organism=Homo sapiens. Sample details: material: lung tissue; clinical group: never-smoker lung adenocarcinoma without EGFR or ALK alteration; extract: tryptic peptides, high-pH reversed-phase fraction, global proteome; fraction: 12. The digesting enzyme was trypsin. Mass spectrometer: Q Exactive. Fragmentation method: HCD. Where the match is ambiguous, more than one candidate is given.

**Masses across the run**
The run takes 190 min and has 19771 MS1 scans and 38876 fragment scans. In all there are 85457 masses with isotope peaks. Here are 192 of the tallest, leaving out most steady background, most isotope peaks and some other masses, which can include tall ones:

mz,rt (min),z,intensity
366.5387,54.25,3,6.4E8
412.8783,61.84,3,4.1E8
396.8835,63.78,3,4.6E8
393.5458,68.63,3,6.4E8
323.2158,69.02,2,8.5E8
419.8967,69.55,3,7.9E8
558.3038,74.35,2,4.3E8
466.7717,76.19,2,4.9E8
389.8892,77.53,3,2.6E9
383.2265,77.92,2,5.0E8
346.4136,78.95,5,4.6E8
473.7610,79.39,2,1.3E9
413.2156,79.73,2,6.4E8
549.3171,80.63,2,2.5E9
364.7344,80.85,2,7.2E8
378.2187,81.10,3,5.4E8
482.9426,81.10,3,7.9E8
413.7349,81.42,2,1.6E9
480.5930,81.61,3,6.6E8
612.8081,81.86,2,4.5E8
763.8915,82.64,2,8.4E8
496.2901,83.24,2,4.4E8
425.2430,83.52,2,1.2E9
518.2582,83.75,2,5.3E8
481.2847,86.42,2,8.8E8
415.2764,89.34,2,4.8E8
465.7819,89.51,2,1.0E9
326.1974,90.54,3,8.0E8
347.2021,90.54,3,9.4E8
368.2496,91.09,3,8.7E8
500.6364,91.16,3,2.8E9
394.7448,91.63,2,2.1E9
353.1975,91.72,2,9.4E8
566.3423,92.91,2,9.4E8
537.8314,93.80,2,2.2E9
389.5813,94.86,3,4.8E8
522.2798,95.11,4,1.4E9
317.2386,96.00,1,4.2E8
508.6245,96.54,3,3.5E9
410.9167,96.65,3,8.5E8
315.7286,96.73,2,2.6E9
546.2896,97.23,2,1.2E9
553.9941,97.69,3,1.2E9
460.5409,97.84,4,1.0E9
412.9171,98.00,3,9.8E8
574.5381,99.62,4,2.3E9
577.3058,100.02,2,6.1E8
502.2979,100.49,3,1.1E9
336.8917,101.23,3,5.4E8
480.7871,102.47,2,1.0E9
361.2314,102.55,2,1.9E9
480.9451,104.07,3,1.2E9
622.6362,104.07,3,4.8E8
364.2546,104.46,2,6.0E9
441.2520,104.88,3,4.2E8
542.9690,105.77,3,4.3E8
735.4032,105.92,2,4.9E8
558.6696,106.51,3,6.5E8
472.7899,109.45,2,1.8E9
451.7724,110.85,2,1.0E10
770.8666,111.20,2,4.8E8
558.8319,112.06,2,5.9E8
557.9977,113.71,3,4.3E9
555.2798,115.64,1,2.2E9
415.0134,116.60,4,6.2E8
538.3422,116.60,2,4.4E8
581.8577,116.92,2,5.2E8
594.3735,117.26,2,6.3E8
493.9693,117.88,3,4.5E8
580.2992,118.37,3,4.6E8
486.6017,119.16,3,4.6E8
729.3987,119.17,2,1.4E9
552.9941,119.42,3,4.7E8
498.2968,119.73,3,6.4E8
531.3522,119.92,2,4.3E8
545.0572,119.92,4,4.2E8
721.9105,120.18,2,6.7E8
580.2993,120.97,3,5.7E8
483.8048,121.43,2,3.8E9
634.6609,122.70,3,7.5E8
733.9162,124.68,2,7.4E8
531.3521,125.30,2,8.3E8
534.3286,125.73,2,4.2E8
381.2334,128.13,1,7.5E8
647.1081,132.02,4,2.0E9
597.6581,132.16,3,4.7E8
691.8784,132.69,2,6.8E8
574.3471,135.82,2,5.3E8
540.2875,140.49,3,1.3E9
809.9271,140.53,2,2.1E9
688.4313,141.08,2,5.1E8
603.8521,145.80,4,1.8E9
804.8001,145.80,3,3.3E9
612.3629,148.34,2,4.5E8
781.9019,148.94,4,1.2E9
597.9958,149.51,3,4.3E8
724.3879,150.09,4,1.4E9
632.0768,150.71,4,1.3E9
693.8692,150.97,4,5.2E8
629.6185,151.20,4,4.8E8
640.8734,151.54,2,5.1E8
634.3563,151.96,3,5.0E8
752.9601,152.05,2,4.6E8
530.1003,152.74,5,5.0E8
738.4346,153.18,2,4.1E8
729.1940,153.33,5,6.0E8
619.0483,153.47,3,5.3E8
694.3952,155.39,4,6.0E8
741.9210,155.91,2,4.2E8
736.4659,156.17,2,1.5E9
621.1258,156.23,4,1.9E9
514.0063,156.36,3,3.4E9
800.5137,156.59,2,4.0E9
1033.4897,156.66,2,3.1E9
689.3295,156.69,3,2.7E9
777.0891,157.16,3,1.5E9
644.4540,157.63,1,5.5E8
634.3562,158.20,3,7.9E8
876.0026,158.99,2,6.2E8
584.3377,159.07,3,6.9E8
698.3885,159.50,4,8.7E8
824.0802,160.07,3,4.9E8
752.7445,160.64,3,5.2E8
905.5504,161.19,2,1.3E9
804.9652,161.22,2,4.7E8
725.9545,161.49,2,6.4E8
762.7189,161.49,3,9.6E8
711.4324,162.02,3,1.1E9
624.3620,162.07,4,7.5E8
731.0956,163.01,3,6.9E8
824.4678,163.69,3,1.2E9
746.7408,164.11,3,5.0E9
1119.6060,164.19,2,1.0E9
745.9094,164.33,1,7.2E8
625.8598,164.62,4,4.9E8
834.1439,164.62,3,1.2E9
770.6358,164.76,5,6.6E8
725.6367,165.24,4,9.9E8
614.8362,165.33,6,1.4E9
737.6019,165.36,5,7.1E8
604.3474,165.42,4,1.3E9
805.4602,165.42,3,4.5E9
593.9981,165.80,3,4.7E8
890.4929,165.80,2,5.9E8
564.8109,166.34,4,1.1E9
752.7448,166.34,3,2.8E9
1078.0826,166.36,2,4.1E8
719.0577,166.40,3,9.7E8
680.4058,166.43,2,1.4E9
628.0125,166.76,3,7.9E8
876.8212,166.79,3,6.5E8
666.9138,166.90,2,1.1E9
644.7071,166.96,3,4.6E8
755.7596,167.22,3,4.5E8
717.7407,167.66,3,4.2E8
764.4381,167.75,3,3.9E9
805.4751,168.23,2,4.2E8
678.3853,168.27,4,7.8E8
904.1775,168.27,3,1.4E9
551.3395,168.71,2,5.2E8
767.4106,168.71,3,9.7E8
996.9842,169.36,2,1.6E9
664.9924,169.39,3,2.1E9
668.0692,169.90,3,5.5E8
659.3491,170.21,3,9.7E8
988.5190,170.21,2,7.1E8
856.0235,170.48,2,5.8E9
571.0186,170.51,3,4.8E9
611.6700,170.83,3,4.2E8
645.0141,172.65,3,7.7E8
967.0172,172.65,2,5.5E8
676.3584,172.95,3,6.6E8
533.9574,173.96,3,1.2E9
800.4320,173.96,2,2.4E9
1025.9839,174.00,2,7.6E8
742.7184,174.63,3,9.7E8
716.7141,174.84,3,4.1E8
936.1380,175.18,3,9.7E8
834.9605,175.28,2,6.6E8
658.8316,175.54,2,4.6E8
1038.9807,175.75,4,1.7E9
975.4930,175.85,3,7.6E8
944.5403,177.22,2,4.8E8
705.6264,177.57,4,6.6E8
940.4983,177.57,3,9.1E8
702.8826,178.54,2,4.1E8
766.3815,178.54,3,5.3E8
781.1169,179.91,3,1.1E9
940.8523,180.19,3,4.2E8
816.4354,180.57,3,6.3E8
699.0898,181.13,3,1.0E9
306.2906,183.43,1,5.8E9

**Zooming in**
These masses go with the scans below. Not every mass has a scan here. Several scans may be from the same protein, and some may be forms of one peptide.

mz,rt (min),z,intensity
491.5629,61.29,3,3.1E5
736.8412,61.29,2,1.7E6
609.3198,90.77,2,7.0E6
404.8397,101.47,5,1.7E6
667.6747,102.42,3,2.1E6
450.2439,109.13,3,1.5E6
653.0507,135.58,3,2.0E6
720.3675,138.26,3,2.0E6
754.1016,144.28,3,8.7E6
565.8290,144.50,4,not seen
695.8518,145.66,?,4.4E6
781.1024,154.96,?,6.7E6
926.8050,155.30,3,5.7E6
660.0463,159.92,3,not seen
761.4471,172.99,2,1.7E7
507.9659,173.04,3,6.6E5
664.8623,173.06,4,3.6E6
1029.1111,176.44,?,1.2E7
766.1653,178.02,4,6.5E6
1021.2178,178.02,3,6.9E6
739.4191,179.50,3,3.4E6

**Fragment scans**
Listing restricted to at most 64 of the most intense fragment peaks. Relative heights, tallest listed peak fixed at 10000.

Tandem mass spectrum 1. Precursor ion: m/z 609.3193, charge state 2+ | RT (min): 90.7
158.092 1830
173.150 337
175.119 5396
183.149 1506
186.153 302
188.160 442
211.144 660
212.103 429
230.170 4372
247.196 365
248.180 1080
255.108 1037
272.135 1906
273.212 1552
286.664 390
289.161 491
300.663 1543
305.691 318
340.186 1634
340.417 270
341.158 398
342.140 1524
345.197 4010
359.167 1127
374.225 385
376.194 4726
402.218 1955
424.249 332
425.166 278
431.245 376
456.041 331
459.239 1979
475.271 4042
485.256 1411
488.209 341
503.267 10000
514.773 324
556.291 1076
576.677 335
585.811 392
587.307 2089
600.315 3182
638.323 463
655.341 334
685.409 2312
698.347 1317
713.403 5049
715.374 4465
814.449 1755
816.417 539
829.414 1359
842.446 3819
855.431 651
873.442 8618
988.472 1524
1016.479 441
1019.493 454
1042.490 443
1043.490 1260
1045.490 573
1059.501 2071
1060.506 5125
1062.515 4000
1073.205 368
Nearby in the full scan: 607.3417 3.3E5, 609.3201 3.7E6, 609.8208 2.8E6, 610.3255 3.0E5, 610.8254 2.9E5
Possible sequences:
1) (+229.16)-DGTPLESNR - 99%
Source protein: Hemicentin-1 (HMCN1, Q96RW7)
Ions assigned: y_1 = 175.119, y_2 = 289.161, y_3 = 376.194, y_6 = 715.374, y_7 = 816.417, y_8 = 873.442, b_1 = 345.197, b_2 = 402.218, b_3 = 503.267, b_4 = 600.315, b_5 = 713.403, b_6 = 842.446, y_1-NH3 = 158.092, y_2-NH3 = 272.135, y_3-NH3 = 359.167, y_4-NH3 = 488.209, y_6-NH3 = 698.347, y_8-H2O = 855.431, b_3-H2O = 485.256, a_2 = 374.225, a_3 = 475.271, a_5 = 685.409, a_6 = 814.449, PL-CO internal = 183.149, PL internal = 211.144, PLE internal = 340.186, cleaved tag = 230.170

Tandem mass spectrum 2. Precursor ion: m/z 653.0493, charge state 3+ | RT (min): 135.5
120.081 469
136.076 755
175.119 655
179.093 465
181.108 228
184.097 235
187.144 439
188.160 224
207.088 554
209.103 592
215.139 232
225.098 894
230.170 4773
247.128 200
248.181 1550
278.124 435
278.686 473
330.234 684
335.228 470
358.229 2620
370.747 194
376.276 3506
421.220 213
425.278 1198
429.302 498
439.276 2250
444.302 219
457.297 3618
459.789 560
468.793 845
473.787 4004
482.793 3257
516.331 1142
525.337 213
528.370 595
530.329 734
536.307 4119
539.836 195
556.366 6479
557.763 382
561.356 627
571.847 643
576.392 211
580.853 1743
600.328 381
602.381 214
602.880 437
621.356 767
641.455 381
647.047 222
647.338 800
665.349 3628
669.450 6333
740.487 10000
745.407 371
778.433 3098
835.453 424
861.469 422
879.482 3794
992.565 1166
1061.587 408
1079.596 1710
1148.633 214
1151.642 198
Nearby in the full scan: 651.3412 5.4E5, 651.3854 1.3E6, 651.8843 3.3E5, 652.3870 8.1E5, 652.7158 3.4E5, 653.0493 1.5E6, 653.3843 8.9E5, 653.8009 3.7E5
Possible sequences:
1) (+229.16)-QVVIAHSLTLEC(+57.02)K(+229.16) via the M+1 peak - 99%
Source protein: Hemicentin-1 (HMCN1, Q96RW7)
Ions assigned: y_1 = 376.276, y_2 = 536.307, y_3 = 665.349, y_4 = 778.433, y_5 = 879.482, y_6 = 992.565, y_7 = 1079.596, b_1 = 358.229, b_2 = 457.297, b_3 = 556.366, b_4 = 669.450, b_5 = 740.487, b_6++ = 439.276, b_7++ = 482.793, y_3-H2O = 647.338, y_5-H2O = 861.469, y_7-H2O = 1061.587, b_7-H2O++ = 473.787, b_8-H2O++ = 530.329, b_9-H2O++ = 580.853, a_1 = 330.234, a_2 = 429.302, a_3 = 528.370, a_4 = 641.455, precursor-NH3+++ = 647.047, AH-CO internal = 181.108, LT-CO internal = 187.144, HS-H2O internal = 207.088, AH internal = 209.103, LT internal = 215.139, HS internal = 225.098, cleaved tag = 230.170

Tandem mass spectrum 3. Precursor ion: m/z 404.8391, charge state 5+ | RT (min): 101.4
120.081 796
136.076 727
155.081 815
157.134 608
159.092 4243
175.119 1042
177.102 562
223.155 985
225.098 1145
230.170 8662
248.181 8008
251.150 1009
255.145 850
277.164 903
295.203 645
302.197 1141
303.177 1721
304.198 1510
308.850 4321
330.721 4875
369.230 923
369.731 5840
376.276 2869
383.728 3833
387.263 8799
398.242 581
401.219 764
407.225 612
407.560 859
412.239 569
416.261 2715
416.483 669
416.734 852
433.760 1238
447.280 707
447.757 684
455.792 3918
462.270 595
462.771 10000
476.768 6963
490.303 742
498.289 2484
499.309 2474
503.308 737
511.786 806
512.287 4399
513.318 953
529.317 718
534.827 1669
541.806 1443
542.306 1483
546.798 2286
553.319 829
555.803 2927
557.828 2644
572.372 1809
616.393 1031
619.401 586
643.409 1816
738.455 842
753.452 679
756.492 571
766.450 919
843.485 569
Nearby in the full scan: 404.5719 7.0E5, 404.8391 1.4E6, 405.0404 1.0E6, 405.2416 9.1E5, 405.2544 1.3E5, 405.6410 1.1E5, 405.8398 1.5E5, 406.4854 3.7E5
Possible sequences: unidentified

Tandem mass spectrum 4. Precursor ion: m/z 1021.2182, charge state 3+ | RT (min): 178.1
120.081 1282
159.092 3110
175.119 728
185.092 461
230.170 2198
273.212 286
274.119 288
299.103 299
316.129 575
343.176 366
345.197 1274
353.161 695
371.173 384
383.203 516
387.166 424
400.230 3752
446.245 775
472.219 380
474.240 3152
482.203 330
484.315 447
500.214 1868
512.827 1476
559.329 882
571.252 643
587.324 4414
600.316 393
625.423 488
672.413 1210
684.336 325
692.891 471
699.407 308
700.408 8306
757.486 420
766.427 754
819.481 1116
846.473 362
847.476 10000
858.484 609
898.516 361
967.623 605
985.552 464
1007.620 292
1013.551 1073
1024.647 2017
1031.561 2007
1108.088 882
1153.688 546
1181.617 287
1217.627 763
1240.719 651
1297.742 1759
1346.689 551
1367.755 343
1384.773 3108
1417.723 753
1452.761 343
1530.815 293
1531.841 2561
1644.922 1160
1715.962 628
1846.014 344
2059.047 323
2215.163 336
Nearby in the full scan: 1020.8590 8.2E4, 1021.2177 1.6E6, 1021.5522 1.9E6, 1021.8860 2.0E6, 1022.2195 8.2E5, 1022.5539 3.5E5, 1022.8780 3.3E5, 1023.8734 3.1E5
Possible sequences:
1) (+229.16)-DELLFPSWEALFSGSEGPLK(+229.16)PGAR - 99%
Source protein: Collagen alpha-1(XVIII) chain (COL18A1, P39060)
Ions assigned: y_1 = 175.119, y_4 = 400.230, y_5 = 757.486, y_7 = 967.623, y_7++ = 484.315, y_8 = 1024.647, y_8++ = 512.827, y_9 = 1153.688, y_10 = 1240.719, y_11 = 1297.742, y_12 = 1384.773, y_12++ = 692.891, y_13 = 1531.841, y_13++ = 766.427, y_14 = 1644.922, y_15 = 1715.962, y_15++ = 858.484, y_19 = 2215.163, y_19++ = 1108.088, y_20++ = 1181.617, b_1 = 345.197, b_2 = 474.240, b_3 = 587.324, b_4 = 700.408, b_5 = 847.476, b_7 = 1031.561, b_9 = 1346.689, b_10 = 1417.723, b_11 = 1530.815, y_4-NH3 = 383.203, y_8-NH3 = 1007.620, y_12-NH3 = 1367.755, b_7-H2O = 1013.551, a_2 = 446.245, a_3 = 559.329, a_4 = 672.413, a_5 = 819.481, PS internal = 185.092, SW internal = 274.119, WE internal = 316.129, PSW-H2O internal = 353.161, PSW internal = 371.173, WEA internal = 387.166, PSWE internal = 500.214, PSWEA internal = 571.252, GPLK(+229.16) internal = 625.423, PSWEAL internal = 684.336, Imm-F = 120.081, Imm-W = 159.092, cleaved tag = 230.170

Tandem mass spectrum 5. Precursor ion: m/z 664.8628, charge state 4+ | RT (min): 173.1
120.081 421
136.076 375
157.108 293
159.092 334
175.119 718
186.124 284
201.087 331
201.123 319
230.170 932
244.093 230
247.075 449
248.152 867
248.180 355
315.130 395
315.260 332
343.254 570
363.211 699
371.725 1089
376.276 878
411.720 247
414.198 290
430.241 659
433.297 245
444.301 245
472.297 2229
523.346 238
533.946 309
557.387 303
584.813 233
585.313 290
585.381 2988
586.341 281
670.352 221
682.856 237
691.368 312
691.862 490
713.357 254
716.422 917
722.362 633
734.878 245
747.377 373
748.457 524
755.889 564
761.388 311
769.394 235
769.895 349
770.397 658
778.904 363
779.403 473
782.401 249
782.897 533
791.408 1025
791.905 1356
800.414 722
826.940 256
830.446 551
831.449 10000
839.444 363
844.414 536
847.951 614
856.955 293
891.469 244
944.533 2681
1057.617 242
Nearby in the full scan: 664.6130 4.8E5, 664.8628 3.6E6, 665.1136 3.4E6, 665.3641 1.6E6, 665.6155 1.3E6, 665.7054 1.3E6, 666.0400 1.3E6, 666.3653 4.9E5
Possible sequences:
1) (+229.16)-LELMDIIAENVLSEDRRGPTR - 99%
Source protein: Vacuolar protein sorting-associated protein 33A (VPS33A, Q96AX1)
Ions assigned: y_1 = 175.119, y_4 = 430.241, y_5 = 586.341, y_6++ = 371.725, y_6+++ = 248.152, y_14++ = 800.414, y_14+++ = 533.946, y_15++ = 856.955, b_1 = 343.254, b_2 = 472.297, b_3 = 585.381, b_4 = 716.422, b_5 = 831.449, b_6 = 944.533, b_7 = 1057.617, y_1-H2O = 157.108, y_6-NH3++ = 363.211, y_10-H2O++ = 584.813, y_12-NH3++ = 691.862, y_13-H2O++ = 755.889, y_14-H2O++ = 791.408, y_14-NH3++ = 791.905, y_15-H2O++ = 847.951, a_1 = 315.260, a_2 = 444.301, a_3 = 557.387, AE internal = 201.087, LS internal = 201.123, EN internal = 244.093, MD internal = 247.075, AEN internal = 315.130, AENV internal = 414.198, cleaved tag = 230.170, y_10-H2O++ isotope = 585.313

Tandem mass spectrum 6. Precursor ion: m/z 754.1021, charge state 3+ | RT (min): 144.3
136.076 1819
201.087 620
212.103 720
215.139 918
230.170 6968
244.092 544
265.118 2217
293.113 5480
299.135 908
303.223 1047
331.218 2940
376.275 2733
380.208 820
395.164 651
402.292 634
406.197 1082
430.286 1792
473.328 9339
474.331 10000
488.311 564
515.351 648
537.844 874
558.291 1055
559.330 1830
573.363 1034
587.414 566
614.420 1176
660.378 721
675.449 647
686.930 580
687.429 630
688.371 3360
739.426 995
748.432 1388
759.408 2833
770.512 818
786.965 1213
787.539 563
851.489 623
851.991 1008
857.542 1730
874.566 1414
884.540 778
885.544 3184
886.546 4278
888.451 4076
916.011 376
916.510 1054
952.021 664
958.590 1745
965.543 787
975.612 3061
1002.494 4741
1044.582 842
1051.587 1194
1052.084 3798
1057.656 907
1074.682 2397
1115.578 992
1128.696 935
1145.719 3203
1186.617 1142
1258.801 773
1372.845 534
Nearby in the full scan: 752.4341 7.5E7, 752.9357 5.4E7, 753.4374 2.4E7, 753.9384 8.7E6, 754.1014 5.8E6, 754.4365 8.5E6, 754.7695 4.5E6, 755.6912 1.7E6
Possible sequences:
1) (+229.16)-TVEEAENIAVTSGVVRK(+229.16) - 99%
Source protein: Gamma-synuclein (SNCG, O76070)
Ions assigned: y_1 = 376.275, y_5 = 787.539, y_6 = 874.566, y_7 = 975.612, y_7++ = 488.311, y_8 = 1074.682, y_8++ = 537.844, y_9 = 1145.719, y_9++ = 573.363, y_10 = 1258.801, y_11 = 1372.845, y_11++ = 686.930, y_13++ = 786.965, y_14++ = 851.489, y_15++ = 916.011, y_16++ = 965.543, b_1 = 331.218, b_2 = 430.286, b_3 = 559.330, b_4 = 688.371, b_5 = 759.408, b_6 = 888.451, b_7 = 1002.494, b_8 = 1115.578, b_9 = 1186.617, y_2-NH3 = 515.351, y_3-NH3 = 614.420, y_5-NH3 = 770.512, y_6-NH3 = 857.542, y_7-NH3 = 958.590, y_8-NH3 = 1057.656, y_9-NH3 = 1128.696, a_1 = 303.223, a_2 = 402.292, a_4 = 660.378, precursor-NH3+++ = 748.432, EA internal = 201.087, EN internal = 244.092, cleaved tag = 230.170, y_11++ isotope = 687.429, y_14++ isotope = 851.991

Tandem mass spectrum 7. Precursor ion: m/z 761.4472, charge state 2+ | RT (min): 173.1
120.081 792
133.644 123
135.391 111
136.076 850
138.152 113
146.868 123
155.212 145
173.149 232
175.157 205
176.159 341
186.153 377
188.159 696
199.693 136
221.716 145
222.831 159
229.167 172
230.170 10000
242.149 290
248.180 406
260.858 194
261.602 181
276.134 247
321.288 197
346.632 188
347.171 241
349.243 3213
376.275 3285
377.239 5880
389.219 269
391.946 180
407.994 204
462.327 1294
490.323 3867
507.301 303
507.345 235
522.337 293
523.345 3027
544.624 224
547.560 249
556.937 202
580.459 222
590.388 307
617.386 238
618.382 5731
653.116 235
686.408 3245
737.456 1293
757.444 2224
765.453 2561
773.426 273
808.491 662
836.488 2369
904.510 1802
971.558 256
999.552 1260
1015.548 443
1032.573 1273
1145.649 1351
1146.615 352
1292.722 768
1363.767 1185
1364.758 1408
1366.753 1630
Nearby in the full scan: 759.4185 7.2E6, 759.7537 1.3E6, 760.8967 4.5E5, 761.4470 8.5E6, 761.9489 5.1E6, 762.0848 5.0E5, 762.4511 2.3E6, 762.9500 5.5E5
Possible sequences:
1) (+229.16)-FLQFAYFK(+229.16) - 99%
Source protein: Cartilage-associated protein (CRTAP, O75718)
Ions assigned: y_1 = 376.275, y_2 = 523.345, y_3 = 686.408, y_4 = 757.444, y_5 = 904.510, y_6 = 1032.573, y_7 = 1145.649, b_1 = 377.239, b_2 = 490.323, b_3 = 618.382, b_4 = 765.453, b_5 = 836.488, b_6 = 999.552, b_7 = 1146.615, y_6-NH3 = 1015.548, a_1 = 349.243, a_2 = 462.327, a_3 = 590.388, a_4 = 737.456, a_5 = 808.491, a_6 = 971.558, LQ internal = 242.149, QF internal = 276.134, QFA internal = 347.171, LQF internal = 389.219, Imm-F = 120.081, Imm-Y = 136.076, cleaved tag = 230.170

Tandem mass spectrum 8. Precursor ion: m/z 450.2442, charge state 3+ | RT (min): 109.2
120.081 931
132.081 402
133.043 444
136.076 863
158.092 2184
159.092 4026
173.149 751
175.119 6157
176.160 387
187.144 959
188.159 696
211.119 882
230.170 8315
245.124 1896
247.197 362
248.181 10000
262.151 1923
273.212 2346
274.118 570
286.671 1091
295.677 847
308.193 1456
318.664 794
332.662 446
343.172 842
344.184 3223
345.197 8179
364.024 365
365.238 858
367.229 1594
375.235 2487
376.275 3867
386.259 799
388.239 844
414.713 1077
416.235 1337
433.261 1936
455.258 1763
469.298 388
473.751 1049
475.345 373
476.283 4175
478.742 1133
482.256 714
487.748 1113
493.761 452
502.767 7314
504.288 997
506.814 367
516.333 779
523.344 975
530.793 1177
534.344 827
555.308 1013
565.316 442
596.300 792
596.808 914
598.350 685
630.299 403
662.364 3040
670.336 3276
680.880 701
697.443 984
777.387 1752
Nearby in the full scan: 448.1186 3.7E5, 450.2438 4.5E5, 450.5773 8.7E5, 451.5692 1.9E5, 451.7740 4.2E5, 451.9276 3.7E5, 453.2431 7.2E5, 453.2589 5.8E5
Possible sequences:
1) (+229.16)-DARDWTISR - 99%
Source protein: Isoleucine--tRNA ligase, cytoplasmic (IARS1, P41252)
Ions assigned: y_1 = 175.119, y_2 = 262.151, y_3 = 375.235, y_4 = 476.283, y_5 = 662.364, y_6 = 777.387, y_8++ = 502.767, b_1 = 345.197, b_2 = 416.235, b_3++ = 286.671, b_4++ = 344.184, b_6++ = 487.748, y_1-NH3 = 158.092, y_2-NH3 = 245.124, y_8-H2O++ = 493.761, b_3-NH3 = 555.308, b_4-NH3 = 670.336, b_6-H2O++ = 478.742, a_2 = 388.239, ARD internal = 343.172, Imm-W = 159.092, cleaved tag = 230.170

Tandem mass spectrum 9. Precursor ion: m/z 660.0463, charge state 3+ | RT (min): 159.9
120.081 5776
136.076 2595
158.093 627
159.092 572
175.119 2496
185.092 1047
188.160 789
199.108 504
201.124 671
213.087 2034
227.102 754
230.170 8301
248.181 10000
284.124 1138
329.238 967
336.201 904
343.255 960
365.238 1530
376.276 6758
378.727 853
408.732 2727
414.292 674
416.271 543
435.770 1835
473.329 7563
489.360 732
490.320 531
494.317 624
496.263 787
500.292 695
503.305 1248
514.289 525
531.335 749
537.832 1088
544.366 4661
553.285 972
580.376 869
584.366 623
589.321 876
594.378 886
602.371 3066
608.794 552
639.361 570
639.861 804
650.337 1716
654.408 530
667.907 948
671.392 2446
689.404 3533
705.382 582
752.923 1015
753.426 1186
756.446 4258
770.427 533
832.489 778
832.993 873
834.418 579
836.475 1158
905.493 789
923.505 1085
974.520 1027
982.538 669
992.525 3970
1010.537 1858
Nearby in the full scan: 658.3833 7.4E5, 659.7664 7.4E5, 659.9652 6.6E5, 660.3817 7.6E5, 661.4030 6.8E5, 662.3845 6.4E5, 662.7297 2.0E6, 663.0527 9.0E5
Possible sequences:
1) (+229.16)-VSSVSFSSIVPDAPK(+229.16) - 99%
Source protein: Hemicentin-1 (HMCN1, Q96RW7)
Ions assigned: y_1 = 376.276, y_2 = 473.329, y_3 = 544.366, y_5 = 756.446, y_5++ = 378.727, b_1 = 329.238, b_2 = 416.271, b_3 = 503.305, b_4 = 602.371, b_5 = 689.404, b_6 = 836.475, b_7 = 923.505, b_8 = 1010.537, b_4-H2O = 584.366, b_5-H2O = 671.392, b_7-H2O = 905.493, b_8-H2O = 992.525, a_8 = 982.538, PD-CO internal = 185.092, SI internal = 201.124, PD internal = 213.087, PDA internal = 284.124, Imm-F = 120.081, cleaved tag = 230.170

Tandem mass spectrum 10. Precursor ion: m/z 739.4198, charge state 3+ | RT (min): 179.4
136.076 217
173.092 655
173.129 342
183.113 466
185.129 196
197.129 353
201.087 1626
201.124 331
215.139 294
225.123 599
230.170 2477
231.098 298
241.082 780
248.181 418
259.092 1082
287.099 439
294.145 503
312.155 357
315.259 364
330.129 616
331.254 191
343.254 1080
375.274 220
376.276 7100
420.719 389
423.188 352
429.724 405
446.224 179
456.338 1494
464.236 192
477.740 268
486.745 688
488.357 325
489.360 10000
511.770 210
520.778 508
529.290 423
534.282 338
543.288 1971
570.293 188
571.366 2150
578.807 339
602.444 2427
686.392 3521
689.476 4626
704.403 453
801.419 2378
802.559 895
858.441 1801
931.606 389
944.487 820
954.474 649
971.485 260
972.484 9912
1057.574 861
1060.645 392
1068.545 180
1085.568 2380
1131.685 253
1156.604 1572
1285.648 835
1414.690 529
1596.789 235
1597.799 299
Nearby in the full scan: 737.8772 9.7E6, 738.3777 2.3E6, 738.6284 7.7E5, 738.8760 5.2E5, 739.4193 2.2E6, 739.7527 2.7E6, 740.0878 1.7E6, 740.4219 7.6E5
Possible sequences:
1) (+229.16)-LLDDN(+0.98)GNIAEELSILK(+229.16) - 99%
Source protein: Selenoprotein F (SELENOF, O60613)
Ions assigned: y_1 = 376.276, y_2 = 489.360, y_3 = 602.444, y_4 = 689.476, y_5 = 802.559, y_6 = 931.606, y_7 = 1060.645, y_8 = 1131.685, b_1 = 343.254, b_2 = 456.338, b_3 = 571.366, b_4 = 686.392, b_5 = 801.419, b_6 = 858.441, b_7 = 972.484, b_8 = 1085.568, b_9 = 1156.604, b_10 = 1285.648, b_11 = 1414.690, b_7-H2O = 954.474, b_8-NH3 = 1068.545, b_13-H2O = 1596.789, a_1 = 315.259, a_7 = 944.487, a_8 = 1057.574, AE-CO internal = 173.092, LS-CO internal = 173.129, LS-H2O internal = 183.113, IA internal = 185.129, AE internal = 201.087, LS internal = 201.124, EE-CO internal = 231.098, EE-H2O internal = 241.082, EE internal = 259.092, N(+0.98)GN internal = 287.099, AEE internal = 330.129, cleaved tag = 230.170, b_13-H2O isotope = 1597.799

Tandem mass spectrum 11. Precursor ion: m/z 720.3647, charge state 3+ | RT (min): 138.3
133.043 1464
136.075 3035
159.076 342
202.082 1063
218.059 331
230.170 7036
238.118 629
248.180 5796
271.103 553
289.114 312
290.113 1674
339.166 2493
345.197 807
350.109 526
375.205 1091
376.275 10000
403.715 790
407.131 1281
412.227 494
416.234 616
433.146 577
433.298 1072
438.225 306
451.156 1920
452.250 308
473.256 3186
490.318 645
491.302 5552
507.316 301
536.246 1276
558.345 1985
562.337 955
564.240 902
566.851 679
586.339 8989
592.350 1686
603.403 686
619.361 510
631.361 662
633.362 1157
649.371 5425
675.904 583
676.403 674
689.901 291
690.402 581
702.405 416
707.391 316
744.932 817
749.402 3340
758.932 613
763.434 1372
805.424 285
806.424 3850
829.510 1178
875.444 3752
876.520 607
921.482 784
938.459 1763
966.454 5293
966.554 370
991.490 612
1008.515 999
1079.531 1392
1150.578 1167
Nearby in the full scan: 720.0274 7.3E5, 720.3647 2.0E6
Possible sequences:
1) (+229.16)-DAGIYGC(+57.02)LASNSAGTDK(+229.16) via the M+1 peak - 99%
Source protein: Hemicentin-1 (HMCN1, Q96RW7)
Ions assigned: y_1 = 376.275, y_2 = 491.302, y_3 = 592.350, y_4 = 649.371, y_7 = 921.482, y_8 = 1008.515, b_1 = 345.197, b_2 = 416.234, b_3 = 473.256, b_4 = 586.339, b_5 = 749.402, b_6 = 806.424, b_7 = 966.454, b_8 = 1079.531, b_9 = 1150.578, y_4-H2O = 631.361, y_8-NH3 = 991.490, a_4 = 558.345, a_7 = 938.459, AS internal = 159.076, SN internal = 202.082, GC(+57.02) internal = 218.059, SNS-H2O internal = 271.103, SNS internal = 289.114, Imm-C(cam) = 133.043, Imm-Y = 136.075, cleaved tag = 230.170

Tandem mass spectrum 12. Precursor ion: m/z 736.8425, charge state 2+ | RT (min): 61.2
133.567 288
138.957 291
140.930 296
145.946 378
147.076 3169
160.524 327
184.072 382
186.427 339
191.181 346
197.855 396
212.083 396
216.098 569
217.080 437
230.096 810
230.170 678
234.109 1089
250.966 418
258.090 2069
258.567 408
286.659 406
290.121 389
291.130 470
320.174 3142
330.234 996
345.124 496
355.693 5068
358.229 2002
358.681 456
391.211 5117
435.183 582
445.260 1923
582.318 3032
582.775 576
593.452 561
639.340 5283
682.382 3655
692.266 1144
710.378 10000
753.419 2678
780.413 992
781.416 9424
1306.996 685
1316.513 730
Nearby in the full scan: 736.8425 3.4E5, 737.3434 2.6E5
Possible sequences:
1) (+229.16)-QSHGAAPC(+57.02)SGGSQ - 99%
Source protein: Protein S100-A7A (S100A7A, Q86SG5) (or a close relative)
Ions assigned: y_1 = 147.076, y_2 = 234.109, y_3 = 291.130, y_5 = 435.183, y_7 = 692.266, b_1 = 358.229, b_2 = 445.260, b_3 = 582.318, b_4 = 639.340, b_5 = 710.378, b_6 = 781.416, b_6++ = 391.211, y_2-H2O = 216.098, y_2-NH3 = 217.080, b_10-H2O++ = 582.775, a_1 = 330.234, a_5 = 682.382, a_6 = 753.419, PC(+57.02)-CO internal = 230.096, PC(+57.02) internal = 258.090, PC(+57.02)S internal = 345.124, cleaved tag = 230.170

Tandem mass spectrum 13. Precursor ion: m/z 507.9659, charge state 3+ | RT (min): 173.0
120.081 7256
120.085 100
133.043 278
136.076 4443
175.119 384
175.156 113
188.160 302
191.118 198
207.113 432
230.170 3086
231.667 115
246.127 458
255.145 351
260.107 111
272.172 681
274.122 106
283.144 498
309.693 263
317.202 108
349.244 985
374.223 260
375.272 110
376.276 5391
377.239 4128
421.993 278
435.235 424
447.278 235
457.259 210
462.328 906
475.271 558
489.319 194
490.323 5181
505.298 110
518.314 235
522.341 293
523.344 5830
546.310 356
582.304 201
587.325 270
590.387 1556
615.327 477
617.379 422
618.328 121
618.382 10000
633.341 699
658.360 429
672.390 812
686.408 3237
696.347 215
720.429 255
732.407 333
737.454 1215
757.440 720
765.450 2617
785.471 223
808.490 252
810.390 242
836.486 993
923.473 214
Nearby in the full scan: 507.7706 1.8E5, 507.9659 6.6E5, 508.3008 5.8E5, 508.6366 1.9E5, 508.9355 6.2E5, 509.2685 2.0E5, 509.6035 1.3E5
The same neutral mass as scan 7, at another charge and at about the same time. Recurring here: scan 7's b_2, b_3, b_4, b_5, y_1, y_2, y_3 and y_4.
Possible sequences:
1) (+229.16)-FLQFAYFK(+229.16) - 99%
Source protein: Cartilage-associated protein (CRTAP, O75718)
Ions assigned: y_1 = 376.276, y_2 = 523.344, y_3 = 686.408, y_4 = 757.440, b_1 = 377.239, b_2 = 490.323, b_3 = 618.382, b_4 = 765.450, b_5 = 836.486, a_1 = 349.244, a_2 = 462.328, a_3 = 590.387, a_4 = 737.454, a_5 = 808.490, Imm-F = 120.081, Imm-Y = 136.076, cleaved tag = 230.170

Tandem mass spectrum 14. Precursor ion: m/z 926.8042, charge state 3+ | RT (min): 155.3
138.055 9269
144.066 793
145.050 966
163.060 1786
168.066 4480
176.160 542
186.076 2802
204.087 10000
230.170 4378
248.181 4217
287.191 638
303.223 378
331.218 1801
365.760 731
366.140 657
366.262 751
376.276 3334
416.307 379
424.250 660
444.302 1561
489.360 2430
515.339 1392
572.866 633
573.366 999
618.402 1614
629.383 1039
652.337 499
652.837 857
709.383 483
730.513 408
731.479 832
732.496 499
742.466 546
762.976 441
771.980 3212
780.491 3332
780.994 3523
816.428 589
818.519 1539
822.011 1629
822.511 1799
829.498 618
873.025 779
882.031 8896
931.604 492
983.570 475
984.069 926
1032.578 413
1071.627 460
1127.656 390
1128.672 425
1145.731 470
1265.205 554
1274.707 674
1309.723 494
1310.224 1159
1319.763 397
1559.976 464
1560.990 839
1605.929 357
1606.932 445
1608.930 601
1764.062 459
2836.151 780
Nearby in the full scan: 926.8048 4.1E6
Possible sequences:
1) (+229.16)-TLAN(+1216.42)LSLELK(+229.16) via the M+2 peak - 90%
Source protein: Hemicentin-1 (HMCN1, Q96RW7)
Ions assigned: y_1 = 376.276, y_2 = 489.360, y_3 = 618.402, y_5 = 818.519, y_6 = 931.604, b_1 = 331.218, b_2 = 444.302, b_3 = 515.339, b_4 = 629.383, b_5 = 742.466, b_6 = 829.498, b_8 = 1071.627, a_1 = 303.223, a_2 = 416.307, oxonium HexNAc fragment = 138.055, oxonium HexNAc fragment = 144.066, oxonium HexNAc-2H2O = 168.066, oxonium HexNAc-H2O = 186.076, oxonium HexNAc = 204.087, oxonium HexHexNAc = 366.140, Y0++ = 780.491, Y1++ = 882.031, Y2++ = 983.570, Y0 = 1559.976, cleaved tag = 230.170, Y0++ isotope = 780.994, Y2++ isotope = 984.069, Y0 isotope = 1560.990

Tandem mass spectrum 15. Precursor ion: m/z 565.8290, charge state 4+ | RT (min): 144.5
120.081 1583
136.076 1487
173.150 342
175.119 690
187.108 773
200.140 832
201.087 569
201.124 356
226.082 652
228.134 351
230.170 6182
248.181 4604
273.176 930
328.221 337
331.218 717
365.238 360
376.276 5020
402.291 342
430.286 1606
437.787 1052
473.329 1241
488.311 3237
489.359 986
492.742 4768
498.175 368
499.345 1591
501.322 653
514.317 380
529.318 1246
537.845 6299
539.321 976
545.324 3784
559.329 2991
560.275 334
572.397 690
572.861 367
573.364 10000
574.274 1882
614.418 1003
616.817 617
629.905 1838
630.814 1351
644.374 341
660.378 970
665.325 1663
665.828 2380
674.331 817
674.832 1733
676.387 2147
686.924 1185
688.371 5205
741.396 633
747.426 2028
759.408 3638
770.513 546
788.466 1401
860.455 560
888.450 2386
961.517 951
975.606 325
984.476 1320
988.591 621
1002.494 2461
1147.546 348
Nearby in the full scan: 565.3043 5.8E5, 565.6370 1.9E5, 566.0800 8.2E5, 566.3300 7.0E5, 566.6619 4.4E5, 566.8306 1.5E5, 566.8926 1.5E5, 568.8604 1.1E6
The same neutral mass as scan 6, at another charge and at about the same time. Recurring here: that scan's b_6, b_7, y_1, y_7, y_7++, y_8++, y_9++ and y_11++.
Possible sequences:
1) (+229.16)-TVEEAENIAVTSGVVRK(+229.16) - 99%
Source protein: Gamma-synuclein (SNCG, O76070)
Ions assigned: y_1 = 376.276, y_6++ = 437.787, y_7 = 975.606, y_7++ = 488.311, y_8++ = 537.845, y_9++ = 573.364, y_10++ = 629.905, y_11++ = 686.924, b_1 = 331.218, b_2 = 430.286, b_3 = 559.329, b_4 = 688.371, b_5 = 759.408, b_6 = 888.450, b_7 = 1002.494, y_3-NH3 = 614.418, y_5-NH3 = 770.513, b_5-H2O = 741.396, b_7-H2O = 984.476, a_2 = 402.291, a_4 = 660.378, a_6 = 860.455, NI-CO internal = 200.140, EA internal = 201.087, VT internal = 201.124, NI internal = 228.134, cleaved tag = 230.170

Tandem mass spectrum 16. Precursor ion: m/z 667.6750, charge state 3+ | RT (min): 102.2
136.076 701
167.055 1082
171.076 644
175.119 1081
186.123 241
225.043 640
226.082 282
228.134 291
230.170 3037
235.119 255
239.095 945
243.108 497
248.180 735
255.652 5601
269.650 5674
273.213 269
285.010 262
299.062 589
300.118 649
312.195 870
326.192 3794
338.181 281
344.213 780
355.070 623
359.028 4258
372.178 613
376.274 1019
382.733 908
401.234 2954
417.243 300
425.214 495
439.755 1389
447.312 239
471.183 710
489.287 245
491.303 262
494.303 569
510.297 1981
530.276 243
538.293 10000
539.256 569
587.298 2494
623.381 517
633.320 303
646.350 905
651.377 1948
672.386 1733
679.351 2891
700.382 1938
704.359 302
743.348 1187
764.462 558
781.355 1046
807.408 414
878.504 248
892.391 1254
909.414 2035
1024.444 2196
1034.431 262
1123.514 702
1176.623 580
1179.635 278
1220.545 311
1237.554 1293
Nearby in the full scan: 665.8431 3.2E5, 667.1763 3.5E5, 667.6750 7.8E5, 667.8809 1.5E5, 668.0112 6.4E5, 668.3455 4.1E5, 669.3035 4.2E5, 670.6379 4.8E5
Possible sequences:
1) (+229.16)-NGHLLNVDQNQNSYR - 99%
Source protein: Hemicentin-1 (HMCN1, Q96RW7)
Ions assigned: y_1 = 175.119, y_2 = 338.181, y_3 = 425.214, y_4 = 539.256, y_6 = 781.355, y_7 = 909.414, y_8 = 1024.444, y_9 = 1123.514, y_10 = 1237.554, b_1 = 344.213, b_2 = 401.234, b_3 = 538.293, b_3++ = 269.650, b_4 = 651.377, b_4++ = 326.192, b_5 = 764.462, b_5++ = 382.733, b_6 = 878.504, b_6++ = 439.755, b_7++ = 489.287, y_7-NH3 = 892.391, a_3 = 510.297, a_4 = 623.381, LN internal = 228.134, QN internal = 243.108, Imm-Y = 136.076, cleaved tag = 230.170

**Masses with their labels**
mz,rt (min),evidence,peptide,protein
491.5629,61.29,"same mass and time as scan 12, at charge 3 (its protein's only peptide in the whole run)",(+229.16)-QSHGAAPC(+57.02)SGGSQ,S100A7A (or a close relative) (rests on one peptide)
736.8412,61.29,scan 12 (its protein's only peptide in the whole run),(+229.16)-QSHGAAPC(+57.02)SGGSQ,S100A7A (or a close relative) (rests on one peptide)
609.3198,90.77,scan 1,(+229.16)-DGTPLESNR,HMCN1
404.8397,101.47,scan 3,unknown,-
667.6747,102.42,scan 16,(+229.16)-NGHLLNVDQNQNSYR,HMCN1
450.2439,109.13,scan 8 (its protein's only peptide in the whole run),(+229.16)-DARDWTISR,IARS1 (rests on one peptide)
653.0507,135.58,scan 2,(+229.16)-QVVIAHSLTLEC(+57.02)K(+229.16) via the M+1 peak,HMCN1
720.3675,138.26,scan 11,(+229.16)-DAGIYGC(+57.02)LASNSAGTDK(+229.16) via the M+1 peak,HMCN1
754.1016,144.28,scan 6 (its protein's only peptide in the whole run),(+229.16)-TVEEAENIAVTSGVVRK(+229.16),SNCG (rests on one peptide)
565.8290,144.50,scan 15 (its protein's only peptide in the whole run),(+229.16)-TVEEAENIAVTSGVVRK(+229.16),SNCG (rests on one peptide)
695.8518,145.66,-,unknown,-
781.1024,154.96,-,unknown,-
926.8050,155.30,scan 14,(+229.16)-TLAN(+1216.42)LSLELK(+229.16) via the M+2 peak,HMCN1
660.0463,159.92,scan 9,(+229.16)-VSSVSFSSIVPDAPK(+229.16),HMCN1
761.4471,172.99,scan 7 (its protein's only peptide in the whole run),(+229.16)-FLQFAYFK(+229.16),CRTAP (rests on one peptide)
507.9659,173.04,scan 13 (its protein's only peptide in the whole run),(+229.16)-FLQFAYFK(+229.16),CRTAP (rests on one peptide)
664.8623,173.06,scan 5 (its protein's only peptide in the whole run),(+229.16)-LELMDIIAENVLSEDRRGPTR,VPS33A (rests on one peptide)
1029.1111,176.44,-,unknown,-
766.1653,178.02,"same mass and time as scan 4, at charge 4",(+229.16)-DELLFPSWEALFSGSEGPLK(+229.16)PGAR,COL18A1
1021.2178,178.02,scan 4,(+229.16)-DELLFPSWEALFSGSEGPLK(+229.16)PGAR,COL18A1
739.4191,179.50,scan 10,(+229.16)-LLDDN(+0.98)GNIAEELSILK(+229.16),SELENOF

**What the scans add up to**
- Scans 1, 2, 9, 11, 14 and 16: 6 peptides of Hemicentin-1 (HMCN1, Q96RW7). These scans cover residues 418-432, 570-579, 675-691, 1652-1664, 2612-2620 and 3840-3854 of its 5635 residues.